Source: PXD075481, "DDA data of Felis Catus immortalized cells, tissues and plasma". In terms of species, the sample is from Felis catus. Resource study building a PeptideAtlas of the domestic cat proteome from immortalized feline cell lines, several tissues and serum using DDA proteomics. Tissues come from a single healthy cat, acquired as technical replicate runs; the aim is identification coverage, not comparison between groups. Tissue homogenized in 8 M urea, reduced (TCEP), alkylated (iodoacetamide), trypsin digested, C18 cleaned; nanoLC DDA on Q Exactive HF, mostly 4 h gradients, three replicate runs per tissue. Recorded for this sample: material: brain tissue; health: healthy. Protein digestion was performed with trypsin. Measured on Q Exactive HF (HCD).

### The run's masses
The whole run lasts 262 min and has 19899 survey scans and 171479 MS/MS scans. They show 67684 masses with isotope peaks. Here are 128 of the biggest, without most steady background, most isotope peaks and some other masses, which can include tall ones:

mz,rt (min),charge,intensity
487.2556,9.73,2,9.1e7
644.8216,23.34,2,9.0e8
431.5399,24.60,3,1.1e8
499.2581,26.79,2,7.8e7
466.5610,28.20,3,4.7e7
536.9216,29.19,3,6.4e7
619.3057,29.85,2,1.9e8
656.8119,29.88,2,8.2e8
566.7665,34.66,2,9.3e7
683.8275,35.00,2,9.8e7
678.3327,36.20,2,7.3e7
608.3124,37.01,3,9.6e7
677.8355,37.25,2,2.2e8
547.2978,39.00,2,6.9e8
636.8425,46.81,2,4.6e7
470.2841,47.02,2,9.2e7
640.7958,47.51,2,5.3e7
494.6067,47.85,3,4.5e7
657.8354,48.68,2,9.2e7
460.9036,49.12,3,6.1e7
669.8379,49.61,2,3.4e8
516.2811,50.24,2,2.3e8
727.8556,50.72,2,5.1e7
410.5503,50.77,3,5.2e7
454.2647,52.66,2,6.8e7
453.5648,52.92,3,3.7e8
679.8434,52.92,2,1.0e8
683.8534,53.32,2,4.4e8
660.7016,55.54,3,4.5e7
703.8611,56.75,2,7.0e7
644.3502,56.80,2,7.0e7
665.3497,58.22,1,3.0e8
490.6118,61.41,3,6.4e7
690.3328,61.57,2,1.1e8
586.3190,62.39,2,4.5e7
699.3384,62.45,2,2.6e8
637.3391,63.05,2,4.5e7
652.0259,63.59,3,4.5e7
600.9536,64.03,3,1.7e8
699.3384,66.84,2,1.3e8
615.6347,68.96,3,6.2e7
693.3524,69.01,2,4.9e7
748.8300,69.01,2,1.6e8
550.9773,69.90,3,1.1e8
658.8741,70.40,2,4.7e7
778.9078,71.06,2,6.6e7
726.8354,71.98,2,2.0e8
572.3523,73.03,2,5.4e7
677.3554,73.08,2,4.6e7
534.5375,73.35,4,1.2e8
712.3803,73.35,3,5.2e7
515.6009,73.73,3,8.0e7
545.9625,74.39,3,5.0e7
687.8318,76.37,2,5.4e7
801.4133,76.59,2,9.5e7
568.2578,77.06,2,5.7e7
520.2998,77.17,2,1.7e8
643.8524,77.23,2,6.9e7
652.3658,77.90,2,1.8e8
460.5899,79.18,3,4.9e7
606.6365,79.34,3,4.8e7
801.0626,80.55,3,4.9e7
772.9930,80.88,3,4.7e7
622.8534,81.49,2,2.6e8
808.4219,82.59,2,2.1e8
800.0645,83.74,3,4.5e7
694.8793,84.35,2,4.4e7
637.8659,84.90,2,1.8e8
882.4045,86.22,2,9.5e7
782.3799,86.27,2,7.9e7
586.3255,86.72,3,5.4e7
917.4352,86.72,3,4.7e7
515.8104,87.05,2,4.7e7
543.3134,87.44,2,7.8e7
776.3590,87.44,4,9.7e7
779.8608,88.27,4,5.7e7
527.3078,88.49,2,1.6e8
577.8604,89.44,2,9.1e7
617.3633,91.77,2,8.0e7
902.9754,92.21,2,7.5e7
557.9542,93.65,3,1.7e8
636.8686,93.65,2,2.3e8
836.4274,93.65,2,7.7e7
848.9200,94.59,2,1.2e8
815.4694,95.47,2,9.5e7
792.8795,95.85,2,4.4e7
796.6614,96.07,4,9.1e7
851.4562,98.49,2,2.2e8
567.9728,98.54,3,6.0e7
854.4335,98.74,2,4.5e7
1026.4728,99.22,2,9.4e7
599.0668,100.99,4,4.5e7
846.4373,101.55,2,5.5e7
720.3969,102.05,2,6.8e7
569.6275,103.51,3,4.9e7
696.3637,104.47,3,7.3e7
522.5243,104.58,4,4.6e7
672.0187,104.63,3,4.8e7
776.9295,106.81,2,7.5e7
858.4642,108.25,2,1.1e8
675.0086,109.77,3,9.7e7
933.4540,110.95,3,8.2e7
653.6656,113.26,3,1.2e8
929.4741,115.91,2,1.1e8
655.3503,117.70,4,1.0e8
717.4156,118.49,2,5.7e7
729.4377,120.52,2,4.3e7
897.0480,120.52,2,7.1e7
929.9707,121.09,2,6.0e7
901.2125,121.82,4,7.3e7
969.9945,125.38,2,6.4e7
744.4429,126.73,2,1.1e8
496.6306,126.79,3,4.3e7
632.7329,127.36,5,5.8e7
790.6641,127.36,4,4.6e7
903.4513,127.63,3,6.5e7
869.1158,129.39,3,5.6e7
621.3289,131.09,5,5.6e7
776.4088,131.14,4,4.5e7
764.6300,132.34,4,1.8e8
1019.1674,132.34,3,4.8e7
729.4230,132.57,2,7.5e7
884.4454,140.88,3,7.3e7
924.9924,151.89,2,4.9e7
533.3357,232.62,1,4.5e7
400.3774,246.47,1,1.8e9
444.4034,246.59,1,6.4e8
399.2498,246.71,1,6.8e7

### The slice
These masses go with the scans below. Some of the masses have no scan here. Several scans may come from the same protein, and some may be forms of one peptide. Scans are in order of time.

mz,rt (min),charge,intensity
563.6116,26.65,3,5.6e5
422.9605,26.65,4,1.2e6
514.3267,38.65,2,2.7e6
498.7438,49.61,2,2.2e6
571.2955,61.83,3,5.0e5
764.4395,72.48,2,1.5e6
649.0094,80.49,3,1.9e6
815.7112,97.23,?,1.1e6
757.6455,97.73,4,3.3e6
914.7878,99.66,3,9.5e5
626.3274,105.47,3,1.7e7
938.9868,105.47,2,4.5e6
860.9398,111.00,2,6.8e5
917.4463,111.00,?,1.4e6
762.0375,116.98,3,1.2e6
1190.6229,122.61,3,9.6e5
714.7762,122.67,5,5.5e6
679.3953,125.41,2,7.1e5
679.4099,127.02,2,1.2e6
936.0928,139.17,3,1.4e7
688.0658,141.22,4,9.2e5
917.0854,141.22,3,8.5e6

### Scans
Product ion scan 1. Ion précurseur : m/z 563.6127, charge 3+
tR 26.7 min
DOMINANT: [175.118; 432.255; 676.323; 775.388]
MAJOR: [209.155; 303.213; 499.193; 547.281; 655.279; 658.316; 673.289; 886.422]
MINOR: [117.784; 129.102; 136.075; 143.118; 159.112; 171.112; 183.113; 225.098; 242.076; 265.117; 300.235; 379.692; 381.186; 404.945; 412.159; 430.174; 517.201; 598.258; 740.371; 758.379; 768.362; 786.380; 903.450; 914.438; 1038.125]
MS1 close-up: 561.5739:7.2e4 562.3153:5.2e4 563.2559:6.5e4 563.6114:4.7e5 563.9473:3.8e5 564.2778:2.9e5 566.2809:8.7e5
Fragment ions: y1 +R at 175.118, y2 +K at 303.213, y3 +E at 432.255, y4 +D at 547.281, y5 +E at 676.323, y6 +V at 775.388, y7 +Q at 903.450, b3 +EYH at 430.174, b4 +S at 517.201, b6 +VG at 673.289, b7 +I at 786.380, b8 +Q at 914.438, y5-H2O at 658.316, y7-NH3 at 886.422, b3-H2O at 412.159, b4-H2O at 499.193, b5-H2O at 598.258, b6-H2O at 655.279, b7-H2O at 768.362, a2 at 265.117, a7 at 758.379, internal-GI-CO at 143.118, internal-GI at 171.112, internal-HS at 225.098, internal-HSVG at 381.186, immonium Y at 136.075
First choice: EYHSVGIQVEDEKR [0.99]
From: DLG associated protein 2 (DLGAP2, A0ABI7VWY7)

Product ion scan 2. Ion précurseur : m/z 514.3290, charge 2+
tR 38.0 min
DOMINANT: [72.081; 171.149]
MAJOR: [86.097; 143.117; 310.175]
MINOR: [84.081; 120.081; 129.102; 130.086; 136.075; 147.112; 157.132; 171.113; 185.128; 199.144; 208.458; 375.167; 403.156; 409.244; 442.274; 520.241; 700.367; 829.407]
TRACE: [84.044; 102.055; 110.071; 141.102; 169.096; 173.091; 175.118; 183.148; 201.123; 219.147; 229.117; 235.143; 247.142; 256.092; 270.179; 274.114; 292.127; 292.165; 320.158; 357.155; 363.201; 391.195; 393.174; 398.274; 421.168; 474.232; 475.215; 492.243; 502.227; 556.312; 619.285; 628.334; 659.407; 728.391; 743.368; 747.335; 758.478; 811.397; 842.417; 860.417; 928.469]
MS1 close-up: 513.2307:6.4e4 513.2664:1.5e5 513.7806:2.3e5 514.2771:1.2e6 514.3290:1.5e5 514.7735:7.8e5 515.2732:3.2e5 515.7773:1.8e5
Fragment ions: y1 +K at 147.112, y6 at 659.407, y7 +V at 758.478, b2 +GI at 171.113, b3 +V at 270.179, y1-H2O at 129.102, y1-NH3 at 130.086, a2 at 143.117, internal-VGIK at 398.274, immonium V at 72.081, immonium K-NH3 at 84.081, immonium L/I at 86.097
First choice: GIVVGIKVDK [0.90]
From: Fructose-bisphosphate aldolase (ALDOC, A0ABI7ZFD5)

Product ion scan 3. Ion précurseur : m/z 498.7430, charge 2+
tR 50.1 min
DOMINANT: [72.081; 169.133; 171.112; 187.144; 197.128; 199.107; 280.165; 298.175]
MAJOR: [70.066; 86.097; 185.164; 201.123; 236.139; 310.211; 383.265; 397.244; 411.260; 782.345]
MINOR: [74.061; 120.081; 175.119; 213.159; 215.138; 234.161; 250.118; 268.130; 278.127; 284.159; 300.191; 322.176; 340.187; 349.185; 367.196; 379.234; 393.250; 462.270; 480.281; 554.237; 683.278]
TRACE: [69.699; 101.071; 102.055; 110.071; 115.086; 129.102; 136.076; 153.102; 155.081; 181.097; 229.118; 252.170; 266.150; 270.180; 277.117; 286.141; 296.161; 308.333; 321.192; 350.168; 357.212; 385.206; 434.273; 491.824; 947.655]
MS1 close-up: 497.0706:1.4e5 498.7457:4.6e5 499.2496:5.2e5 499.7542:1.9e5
Fragment ions: y1 +R at 175.119, y2 +C at 278.127, y4 +FE at 554.237, y5 +E at 683.278, y6 +V at 782.345, b2 +TI at 215.138, b2-H2O at 197.128, a1 at 74.061, a2 at 187.144, immonium V at 72.081, immonium L/I at 86.097, immonium E at 102.055, immonium F at 120.081
First choice: TIVEFECR [0.98]
From: CXXC motif containing zinc binding protein (CZIB, A0ABI7ZFX6)

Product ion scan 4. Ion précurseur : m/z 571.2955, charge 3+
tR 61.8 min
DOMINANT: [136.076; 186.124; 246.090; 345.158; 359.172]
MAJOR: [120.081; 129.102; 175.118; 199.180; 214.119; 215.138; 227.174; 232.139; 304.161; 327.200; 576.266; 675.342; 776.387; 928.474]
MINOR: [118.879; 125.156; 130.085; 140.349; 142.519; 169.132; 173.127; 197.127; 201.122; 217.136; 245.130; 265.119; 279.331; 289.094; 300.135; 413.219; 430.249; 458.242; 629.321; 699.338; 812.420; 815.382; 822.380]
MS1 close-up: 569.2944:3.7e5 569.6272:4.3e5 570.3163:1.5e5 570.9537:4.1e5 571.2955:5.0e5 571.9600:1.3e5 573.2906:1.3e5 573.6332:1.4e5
Fragment ions: no assignments
First choice: not identified

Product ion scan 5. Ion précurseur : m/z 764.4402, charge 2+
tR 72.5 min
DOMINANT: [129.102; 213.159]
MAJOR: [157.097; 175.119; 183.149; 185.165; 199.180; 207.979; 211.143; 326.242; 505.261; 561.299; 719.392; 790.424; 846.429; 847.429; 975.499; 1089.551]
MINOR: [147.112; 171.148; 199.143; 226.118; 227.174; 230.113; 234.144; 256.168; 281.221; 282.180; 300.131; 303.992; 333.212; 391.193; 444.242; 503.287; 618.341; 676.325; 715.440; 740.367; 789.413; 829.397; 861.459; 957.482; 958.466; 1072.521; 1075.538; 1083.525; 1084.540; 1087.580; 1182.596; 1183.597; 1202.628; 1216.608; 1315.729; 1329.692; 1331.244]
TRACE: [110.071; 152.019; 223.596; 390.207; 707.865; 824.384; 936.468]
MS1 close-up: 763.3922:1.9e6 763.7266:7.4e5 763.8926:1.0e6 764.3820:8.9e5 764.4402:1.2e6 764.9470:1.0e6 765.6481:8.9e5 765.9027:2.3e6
Fragment ions: y1 +K at 147.112, y2 +S at 234.144, y3 +V at 333.212, y5 +GD at 505.261, y6 +L at 618.341, y7 +T at 719.392, y8 +A at 790.424, y9 +A at 861.459, y10 +N at 975.499, y11 +N at 1089.551, y12 +I at 1202.628, y13 +L at 1315.729, b2 +VL at 213.159, b3 +L at 326.242, y1-H2O at 129.102, y10-H2O at 957.482, y10-NH3 at 958.466, y11-NH3 at 1072.521, a2 at 185.165, internal-LL-CO at 199.180, internal-LL at 227.174, internal-NNA at 300.131
First choice: VLLINNAATLGDVSK [0.99]
From: Sepiapterin reductase (SPR, A0ABI7XKL8)

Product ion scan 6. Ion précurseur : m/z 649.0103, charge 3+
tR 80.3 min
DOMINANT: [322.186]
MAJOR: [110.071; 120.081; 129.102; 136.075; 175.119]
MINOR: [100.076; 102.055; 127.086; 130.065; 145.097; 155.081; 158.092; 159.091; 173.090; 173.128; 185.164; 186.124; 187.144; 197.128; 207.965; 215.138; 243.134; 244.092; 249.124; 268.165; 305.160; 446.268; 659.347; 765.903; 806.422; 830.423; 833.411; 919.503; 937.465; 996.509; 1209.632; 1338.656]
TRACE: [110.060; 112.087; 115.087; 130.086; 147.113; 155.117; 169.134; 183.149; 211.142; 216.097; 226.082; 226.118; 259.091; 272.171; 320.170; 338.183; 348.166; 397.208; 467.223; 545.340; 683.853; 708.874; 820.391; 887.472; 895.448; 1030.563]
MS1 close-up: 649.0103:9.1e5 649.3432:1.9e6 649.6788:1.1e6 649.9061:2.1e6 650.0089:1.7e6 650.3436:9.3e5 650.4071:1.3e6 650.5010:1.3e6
Fragment ions: y1 +R at 175.119, y2 +F at 322.186, y7 at 833.411, y11^2+ at 659.347, y12^2+ +V at 708.874, y13^2+ +N at 765.903, y14^2+ +E at 830.423, b2 +AT at 173.090, y1-NH3 at 158.092, y2-NH3 at 305.160, b2-H2O at 155.081, b3-H2O at 268.165, b4-H2O at 397.208, a2 at 145.097, internal-PL-CO at 183.149, internal-TL-CO at 187.144, internal-TL-H2O at 197.128, internal-PL at 211.142, internal-TL at 215.138, internal-TN at 216.097, internal-EN-H2O at 226.082, internal-LE at 243.134, internal-EN at 244.092, immonium E at 102.055, immonium R-NH3 at 112.087, immonium F at 120.081
First choice: ATLENVTNLRPLGEDFR [0.99]
From: CXXC motif containing zinc binding protein (CZIB, A0ABI7ZFX6)

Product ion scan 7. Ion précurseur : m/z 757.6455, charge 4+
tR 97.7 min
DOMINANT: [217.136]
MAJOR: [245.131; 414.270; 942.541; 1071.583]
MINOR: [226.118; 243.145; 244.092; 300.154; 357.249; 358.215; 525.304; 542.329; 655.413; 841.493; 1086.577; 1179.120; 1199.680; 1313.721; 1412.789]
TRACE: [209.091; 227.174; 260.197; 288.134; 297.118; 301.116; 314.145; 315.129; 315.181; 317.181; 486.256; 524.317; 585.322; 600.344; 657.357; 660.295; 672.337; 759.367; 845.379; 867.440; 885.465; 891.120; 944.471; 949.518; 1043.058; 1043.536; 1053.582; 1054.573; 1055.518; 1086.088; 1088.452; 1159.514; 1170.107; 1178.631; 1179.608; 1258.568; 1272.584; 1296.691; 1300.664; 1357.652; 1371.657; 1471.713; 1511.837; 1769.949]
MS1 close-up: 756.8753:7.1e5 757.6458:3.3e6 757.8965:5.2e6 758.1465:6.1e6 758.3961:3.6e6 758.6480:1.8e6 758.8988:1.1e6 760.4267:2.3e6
Fragment ions: y2 +LK at 260.197, y3 +P at 357.249, y4 +G at 414.270, y5 +Q at 542.329, y6 +L at 655.413, y7 +W at 841.493, y8 +T at 942.541, y9 +E at 1071.583, y10 +K at 1199.680, y10^2+ at 600.344, y11 +N at 1313.721, y11^2+ at 657.357, y12 +V at 1412.789, y15 +EEV at 1769.949, y15^2+ at 885.465, y16^2+ +K at 949.518, y18^2+ +SW at 1086.088, y20^2+ +GQ at 1178.631, b2 +ML at 245.131, b3 +L at 358.215, b6 +ADQ at 672.337, b23^3+ at 891.120, y5-NH3 at 525.304, y9-H2O at 1053.582, y11-NH3 at 1296.691, y20-NH3^2+ at 1170.107, a2 at 217.136, internal-LL at 227.174, internal-NK at 243.145, internal-DQ at 244.092, internal-TW at 288.134, internal-LAD at 300.154, internal-DQG at 301.116, internal-QGQ at 314.145, internal-ADQ at 315.129, internal-WK at 315.181, internal-KEEV at 486.256
First choice: MLLADQGQSWKEEVVNKETWLQGPLK [0.75]; alternatively none of these [0.25]

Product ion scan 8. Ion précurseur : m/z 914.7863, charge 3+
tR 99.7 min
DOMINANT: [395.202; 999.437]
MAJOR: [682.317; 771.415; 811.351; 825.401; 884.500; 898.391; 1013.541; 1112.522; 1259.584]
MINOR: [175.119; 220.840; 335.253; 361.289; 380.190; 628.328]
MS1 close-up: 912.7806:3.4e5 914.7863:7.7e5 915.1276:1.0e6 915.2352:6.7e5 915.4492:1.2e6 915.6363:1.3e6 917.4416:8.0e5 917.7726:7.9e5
Fragment ions: y1 +R at 175.119, y3 +YG at 395.202, y6 +ATD at 682.317, y7 +E at 811.351, y8 +S at 898.391, y9 +T at 999.437, y10 +L at 1112.522, y11 +F at 1259.584, b7 at 771.415, b8 +L at 884.500, b9 +E at 1013.541, b11^2+ +NQ at 628.328
First choice: KLSEAEILENQDLFLTSEATDYGR [0.99]
From: EF-hand domain-containing protein (RCN2, A0ABI7YAS5)

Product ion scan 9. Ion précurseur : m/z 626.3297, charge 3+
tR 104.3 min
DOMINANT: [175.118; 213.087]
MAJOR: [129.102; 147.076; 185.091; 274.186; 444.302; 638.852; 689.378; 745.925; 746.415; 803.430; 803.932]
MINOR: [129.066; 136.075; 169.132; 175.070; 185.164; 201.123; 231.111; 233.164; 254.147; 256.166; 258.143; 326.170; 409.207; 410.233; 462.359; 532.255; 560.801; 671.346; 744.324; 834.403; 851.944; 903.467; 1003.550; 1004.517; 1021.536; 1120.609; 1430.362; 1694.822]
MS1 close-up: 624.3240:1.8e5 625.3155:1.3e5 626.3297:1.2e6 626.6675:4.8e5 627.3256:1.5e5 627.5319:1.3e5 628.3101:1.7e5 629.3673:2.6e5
Fragment ions: y1 +R at 175.118, y3 +LR at 444.302, y8 at 1021.536, y9 +V at 1120.609, y9^2+ at 560.801, y11^2+ +GV at 638.852, y12^2+ +T at 689.378, y13^2+ +L at 745.925, y14^2+ +D at 803.430, b2 +SS at 175.070, b16^2+ at 851.944, y5-NH3 at 671.346, y6-NH3 at 834.403, y8-NH3 at 1004.517, a2 at 147.076, internal-SP at 185.091, internal-PD at 213.087, internal-GVV at 256.166, internal-TGV at 258.143, internal-PDL at 326.170, immonium Y at 136.075, y14^2+ iso1 at 803.932
First choice: SSPDLTGVVAVYEDLRR [0.99]
From: Target of myb1 membrane trafficking protein (TOM1, A0ABI7Z3R3)

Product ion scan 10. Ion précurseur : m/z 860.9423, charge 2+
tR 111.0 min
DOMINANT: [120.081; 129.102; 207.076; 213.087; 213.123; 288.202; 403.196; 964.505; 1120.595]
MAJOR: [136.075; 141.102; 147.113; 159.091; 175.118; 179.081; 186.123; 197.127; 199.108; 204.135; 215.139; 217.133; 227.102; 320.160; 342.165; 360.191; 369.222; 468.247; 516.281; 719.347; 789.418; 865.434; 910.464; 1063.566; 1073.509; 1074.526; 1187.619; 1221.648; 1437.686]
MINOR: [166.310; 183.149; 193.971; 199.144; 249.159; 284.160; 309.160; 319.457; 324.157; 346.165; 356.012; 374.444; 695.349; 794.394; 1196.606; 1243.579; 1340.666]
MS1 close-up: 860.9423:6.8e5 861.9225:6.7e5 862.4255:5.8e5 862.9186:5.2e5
Relative to scan 9, the neutral mass is about 156.10 Da lighter. The peaks in common include scan 9's y1. Shifted by that mass: scan 9's y3 to 288.202 (y2 here), y8 to 865.434 (y7 here), y9 to 964.505 (y8 here).
Fragment ions: y1 +R at 175.118, y2 +L at 288.202, y6 at 794.394, y7 +A at 865.434, y8 +V at 964.505, y9 +V at 1063.566, y10 +G at 1120.595, y11 +T at 1221.648, immonium Y at 136.075
First choice: SSPDLTGVVAVYEDLR [0.99]
From: Target of myb1 membrane trafficking protein (TOM1, A0ABI7Z3R3)

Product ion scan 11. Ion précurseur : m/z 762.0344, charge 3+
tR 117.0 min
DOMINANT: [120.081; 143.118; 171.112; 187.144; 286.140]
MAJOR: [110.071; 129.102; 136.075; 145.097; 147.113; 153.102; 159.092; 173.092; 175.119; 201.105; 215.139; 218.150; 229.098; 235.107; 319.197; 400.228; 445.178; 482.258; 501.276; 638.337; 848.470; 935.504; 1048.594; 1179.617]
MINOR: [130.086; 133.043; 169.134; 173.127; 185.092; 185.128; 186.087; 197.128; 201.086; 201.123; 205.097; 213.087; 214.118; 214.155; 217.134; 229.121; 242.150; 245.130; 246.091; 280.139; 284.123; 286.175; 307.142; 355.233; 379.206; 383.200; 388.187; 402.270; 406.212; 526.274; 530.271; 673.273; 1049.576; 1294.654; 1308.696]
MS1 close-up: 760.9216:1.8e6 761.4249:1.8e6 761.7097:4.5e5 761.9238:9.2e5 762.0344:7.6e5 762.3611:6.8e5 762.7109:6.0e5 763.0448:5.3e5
Fragment ions: y1 +R at 175.119, y3 +PQ at 400.228, y4 +T at 501.276, y5 +H at 638.337, y7 +PI at 848.470, y8 +S at 935.504, y9 +L at 1048.594, y10 +M at 1179.617, y11 +D at 1294.654, b2 +GL at 171.112, b3 +D at 286.140, y3-NH3 at 383.200, b2-H2O at 153.102, a2 at 143.118, internal-LS-CO at 173.127, internal-SP at 185.092, internal-PM-CO at 201.105, internal-LS at 201.123, internal-PM at 229.098, internal-ML at 245.130, immonium H at 110.071, immonium F at 120.081
First choice: GLDFPMTDLDMLSPIHTPQR [0.99]
From: Target of myb1 membrane trafficking protein (TOM1, A0ABI7Z3R3)

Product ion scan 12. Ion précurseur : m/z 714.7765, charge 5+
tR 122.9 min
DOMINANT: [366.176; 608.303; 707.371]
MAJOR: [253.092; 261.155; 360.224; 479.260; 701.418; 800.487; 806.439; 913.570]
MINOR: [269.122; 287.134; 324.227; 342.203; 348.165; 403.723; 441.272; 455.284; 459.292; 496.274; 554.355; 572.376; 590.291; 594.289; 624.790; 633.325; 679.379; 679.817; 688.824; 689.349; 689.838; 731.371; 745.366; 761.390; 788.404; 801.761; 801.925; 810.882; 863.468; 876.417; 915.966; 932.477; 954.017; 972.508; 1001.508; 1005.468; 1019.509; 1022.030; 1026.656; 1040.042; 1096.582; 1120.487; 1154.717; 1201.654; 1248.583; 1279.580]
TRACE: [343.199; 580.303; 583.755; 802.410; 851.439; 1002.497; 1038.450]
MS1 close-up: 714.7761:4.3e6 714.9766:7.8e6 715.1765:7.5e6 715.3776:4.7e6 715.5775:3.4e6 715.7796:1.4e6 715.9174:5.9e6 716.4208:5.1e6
Fragment ions: y2 +NK at 261.155, y3 +V at 360.224, y4 +V at 459.292, y5 +L at 572.376, y6 +E at 701.418, y7 +V at 800.487, y8 +I at 913.570, y9 +L at 1026.656, y10 +Q at 1154.717, y16^2+ at 954.017, y18^2+ +GD at 1040.042, y19^2+ +I at 1096.582, y21^2+ +PL at 1201.654, b2 +DH at 253.092, b3 +I at 366.176, b4 +I at 479.260, b5 +E at 608.303, b6 +V at 707.371, b7 +V at 806.439, b7^2+ at 403.723, b8 +G at 863.468, y3-NH3 at 343.199, b3-H2O at 348.165, b5-H2O at 590.291, b9-H2O at 932.477, b10-H2O at 1019.509, a6 at 679.379, internal-PLI at 324.227, internal-IEV at 342.203, internal-IEVV at 441.272, internal-IIEV at 455.284, internal-PLIGD at 496.274
First choice: DHIIEVVGSSMPLIGDHQDEDKQLIVELVVNK [0.99]
From: Synapsin-1 (SYN1, A0ABI7VZJ9)

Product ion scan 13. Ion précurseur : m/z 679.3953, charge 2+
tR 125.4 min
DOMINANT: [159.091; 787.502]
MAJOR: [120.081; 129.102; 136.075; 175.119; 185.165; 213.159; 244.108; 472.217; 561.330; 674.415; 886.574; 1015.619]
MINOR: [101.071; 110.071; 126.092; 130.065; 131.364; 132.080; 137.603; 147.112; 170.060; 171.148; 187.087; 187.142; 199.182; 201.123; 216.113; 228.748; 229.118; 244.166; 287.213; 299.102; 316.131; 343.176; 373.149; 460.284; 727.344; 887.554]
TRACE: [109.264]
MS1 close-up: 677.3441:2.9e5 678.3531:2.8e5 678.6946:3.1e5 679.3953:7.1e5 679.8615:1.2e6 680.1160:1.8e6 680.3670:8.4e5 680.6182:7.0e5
Fragment ions: y1 +R at 175.119, y4 +TIA at 460.284, y5 +T at 561.330, y6 +L at 674.415, y7 +L at 787.502, y8 +V at 886.574, y9 +E at 1015.619, b3 +VGW at 343.176, b4 +E at 472.217, a2 at 129.102, internal-VL-CO at 185.165, internal-EV-CO at 201.123, internal-VL at 213.159, internal-GW-CO at 216.113, internal-EV at 229.118, internal-GW at 244.108, internal-WE at 316.131, internal-GWE at 373.149, immonium W at 159.091
First choice: VGWEVLLTTIAR [0.99]
From: Actinin alpha 2 (ACTN2, A0ABI7XGL5)

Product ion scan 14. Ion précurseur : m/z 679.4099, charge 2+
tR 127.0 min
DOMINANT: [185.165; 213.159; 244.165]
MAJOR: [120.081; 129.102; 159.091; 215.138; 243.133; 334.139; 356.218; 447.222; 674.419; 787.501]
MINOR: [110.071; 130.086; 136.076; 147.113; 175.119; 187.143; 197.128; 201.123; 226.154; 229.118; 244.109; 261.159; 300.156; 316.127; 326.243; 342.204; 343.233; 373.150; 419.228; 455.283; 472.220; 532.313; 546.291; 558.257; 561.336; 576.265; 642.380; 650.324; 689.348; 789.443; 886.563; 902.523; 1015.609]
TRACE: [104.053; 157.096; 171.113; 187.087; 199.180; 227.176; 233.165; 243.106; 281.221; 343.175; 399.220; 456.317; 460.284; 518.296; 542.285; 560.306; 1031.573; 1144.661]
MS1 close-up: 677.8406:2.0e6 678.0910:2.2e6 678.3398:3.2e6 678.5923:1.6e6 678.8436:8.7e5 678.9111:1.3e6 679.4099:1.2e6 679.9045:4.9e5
Same precursor as scan 13, but 2 min later. Recurring here: that scan's b4, y1, y4, y5, y6, y7, y8 and y9.
Fragment ions: y1 +R at 175.119, y4 +TIA at 460.284, y5 +T at 561.336, y6 +L at 674.419, y7 +L at 787.501, y8 +V at 886.563, y9 +E at 1015.609, b2 +VG at 157.096, b3 +W at 343.175, b4 +E at 472.220, a2 at 129.102, internal-EVL at 342.204, internal-GWE at 373.150, immonium W at 159.091
First choice: VGWEVLLTTIAR [0.90]
From: Actinin alpha 2 (ACTN2, A0ABI7XGL5)
Likely interfering peptide: IVLELFADIVPK, 2+, precursor 678.90. Ions: y1 at 147.113, b2 at 213.159, y2 at 244.165, b3 at 326.243, y3 at 343.233, b4 at 455.283, y4 at 456.317, y6 at 642.380, y7 at 789.443, y9 at 1031.573, y10 at 1144.661

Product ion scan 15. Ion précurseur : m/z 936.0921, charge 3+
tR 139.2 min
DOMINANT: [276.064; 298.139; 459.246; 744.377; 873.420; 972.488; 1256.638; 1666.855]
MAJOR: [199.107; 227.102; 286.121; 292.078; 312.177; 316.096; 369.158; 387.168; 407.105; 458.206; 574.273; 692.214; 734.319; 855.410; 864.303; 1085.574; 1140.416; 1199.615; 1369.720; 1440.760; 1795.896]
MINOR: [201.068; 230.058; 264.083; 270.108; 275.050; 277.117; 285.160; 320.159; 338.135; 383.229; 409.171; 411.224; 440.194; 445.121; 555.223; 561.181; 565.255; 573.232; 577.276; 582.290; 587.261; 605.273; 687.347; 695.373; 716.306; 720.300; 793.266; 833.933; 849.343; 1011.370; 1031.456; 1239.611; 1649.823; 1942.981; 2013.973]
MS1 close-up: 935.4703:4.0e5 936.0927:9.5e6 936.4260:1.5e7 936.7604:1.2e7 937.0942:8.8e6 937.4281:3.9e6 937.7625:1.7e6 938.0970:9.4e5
Fragment ions: y2 +HR at 312.177, y3 +F at 459.246, y4 +D at 574.273, y6 +GL at 744.377, y7 +E at 873.420, y8 +V at 972.488, y9 +L at 1085.574, y10 +N at 1199.615, y11 +G at 1256.638, y12 +L at 1369.720, y13 +A at 1440.760, y15 +PE at 1666.855, y15^2+ at 833.933, y16 +E at 1795.896, b2 +MC(cam) at 292.078, b3 +D at 407.105, b5 +PG at 561.181, b6 +M at 692.214, b7 +T at 793.266, b8 +A at 864.303, b9 +F at 1011.370, b10 +E at 1140.416, y7-H2O at 855.410, y11-NH3 at 1239.611, y15-NH3 at 1649.823, a2 at 264.083, internal-EP-CO at 199.107, internal-EP at 227.102, internal-DPG at 270.108, internal-C(cam)D at 276.064, internal-FE at 277.117, internal-PGM at 286.121, internal-PEA at 298.139, internal-TAF at 320.159, internal-PGMT at 387.168, internal-PEAL at 411.224, internal-PGMTA at 458.206, internal-PEALGN at 582.290, internal-PGMTAF at 605.273
First choice: MC(cam)DPGMTAFEPEALGNLVEGLDFHR [0.99]
From: calcium/calmodulin-dependent protein kinase (CAMK2A, A0ABI7YMR2)

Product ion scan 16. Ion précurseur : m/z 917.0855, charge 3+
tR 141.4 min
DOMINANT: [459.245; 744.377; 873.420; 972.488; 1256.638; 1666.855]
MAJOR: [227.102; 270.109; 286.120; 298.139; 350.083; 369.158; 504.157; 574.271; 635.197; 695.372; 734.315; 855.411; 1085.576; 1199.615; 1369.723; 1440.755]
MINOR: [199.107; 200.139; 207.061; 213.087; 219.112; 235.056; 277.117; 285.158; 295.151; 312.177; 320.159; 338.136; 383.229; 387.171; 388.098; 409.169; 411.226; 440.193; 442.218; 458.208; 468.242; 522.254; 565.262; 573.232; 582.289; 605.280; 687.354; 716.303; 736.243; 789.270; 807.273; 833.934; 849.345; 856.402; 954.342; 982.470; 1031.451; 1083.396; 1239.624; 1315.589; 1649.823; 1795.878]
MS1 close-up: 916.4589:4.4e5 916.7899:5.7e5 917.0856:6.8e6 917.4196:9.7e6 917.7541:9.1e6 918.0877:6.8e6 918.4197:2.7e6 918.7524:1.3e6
Compared with scan 15, the neutral mass is about 57.02 Da lighter. The peaks in common include scan 15's y9, y10, y11, y12, y13, y15, y15^2+ and y16. Moved by the same mass: that scan's b2 to 235.056, b3 to 350.083, b5 to 504.157, b6 to 635.197, b7 to 736.243.
Fragment ions: y2 +HR at 312.177, y3 +F at 459.245, y4 +D at 574.271, y5 +L at 687.354, y6 +G at 744.377, y7 +E at 873.420, y8 +V at 972.488, y9 +L at 1085.576, y10 +N at 1199.615, y11 +G at 1256.638, y12 +L at 1369.723, y13 +A at 1440.755, y15 +PE at 1666.855, y15^2+ at 833.934, y16 +E at 1795.878, b2 +MC at 235.056, b3 +D at 350.083, b5 +PG at 504.157, b6 +M at 635.197, b7 +T at 736.243, b8 +A at 807.273, b9 +F at 954.342, b10 +E at 1083.396, y2-NH3 at 295.151, y3-NH3 at 442.218, y7-H2O at 855.411, y7-NH3 at 856.402, y11-NH3 at 1239.624, y15-NH3 at 1649.823, b8-H2O at 789.270, a2 at 207.061, internal-EP-CO at 199.107, internal-DP at 213.087, internal-AF at 219.112, internal-EP at 227.102, internal-DPG at 270.109, internal-FE at 277.117, internal-PGM at 286.120, internal-PEA at 298.139, internal-TAF at 320.159, internal-PGMT at 387.171, internal-PEAL at 411.226, internal-PGMTA at 458.208, internal-PEALG at 468.242, internal-PEALGN at 582.289
First choice: MCDPGMTAFEPEALGNLVEGLDFHR [0.99]
From: calcium/calmodulin-dependent protein kinase (CAMK2A, A0ABI7YMR2)

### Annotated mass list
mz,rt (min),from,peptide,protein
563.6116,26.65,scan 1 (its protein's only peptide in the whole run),EYHSVGIQVEDEKR,DLGAP2 (rests on one peptide)
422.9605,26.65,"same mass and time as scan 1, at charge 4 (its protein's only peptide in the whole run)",EYHSVGIQVEDEKR,DLGAP2 (rests on one peptide)
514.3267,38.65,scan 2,GIVVGIKVDK,ALDOC
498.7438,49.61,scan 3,TIVEFECR,CZIB
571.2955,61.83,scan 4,no label,-
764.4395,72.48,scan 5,VLLINNAATLGDVSK,SPR
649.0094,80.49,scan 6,ATLENVTNLRPLGEDFR,CZIB
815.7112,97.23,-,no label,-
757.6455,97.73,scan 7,MLLADQGQSWKEEVVNKETWLQGPLK (uncertain),-
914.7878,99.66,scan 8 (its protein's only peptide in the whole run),KLSEAEILENQDLFLTSEATDYGR,RCN2 (rests on one peptide)
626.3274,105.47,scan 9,SSPDLTGVVAVYEDLRR,TOM1
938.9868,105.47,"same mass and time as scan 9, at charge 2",SSPDLTGVVAVYEDLRR,TOM1
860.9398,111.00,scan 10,SSPDLTGVVAVYEDLR,TOM1
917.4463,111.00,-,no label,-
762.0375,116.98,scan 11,GLDFPMTDLDMLSPIHTPQR,TOM1
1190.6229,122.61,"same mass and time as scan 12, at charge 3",DHIIEVVGSSMPLIGDHQDEDKQLIVELVVNK,SYN1
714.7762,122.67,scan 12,DHIIEVVGSSMPLIGDHQDEDKQLIVELVVNK,SYN1
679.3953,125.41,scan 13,VGWEVLLTTIAR,ACTN2
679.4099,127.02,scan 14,VGWEVLLTTIAR,ACTN2
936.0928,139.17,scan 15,MC(cam)DPGMTAFEPEALGNLVEGLDFHR,CAMK2A
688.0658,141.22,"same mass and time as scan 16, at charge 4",MCDPGMTAFEPEALGNLVEGLDFHR,CAMK2A
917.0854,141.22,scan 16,MCDPGMTAFEPEALGNLVEGLDFHR,CAMK2A

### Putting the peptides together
- Scans 3 and 6: 2 peptides of CXXC motif containing zinc binding protein (CZIB, A0ABI7ZFX6). These scans cover residues 10-26 and 96-103 of its 160 residues.
- Scans 9, 10 and 11: 3 peptides of Target of myb1 membrane trafficking protein (TOM1, A0ABI7Z3R3). These scans cover residues 130-146 and 148-167 of its 510 residues.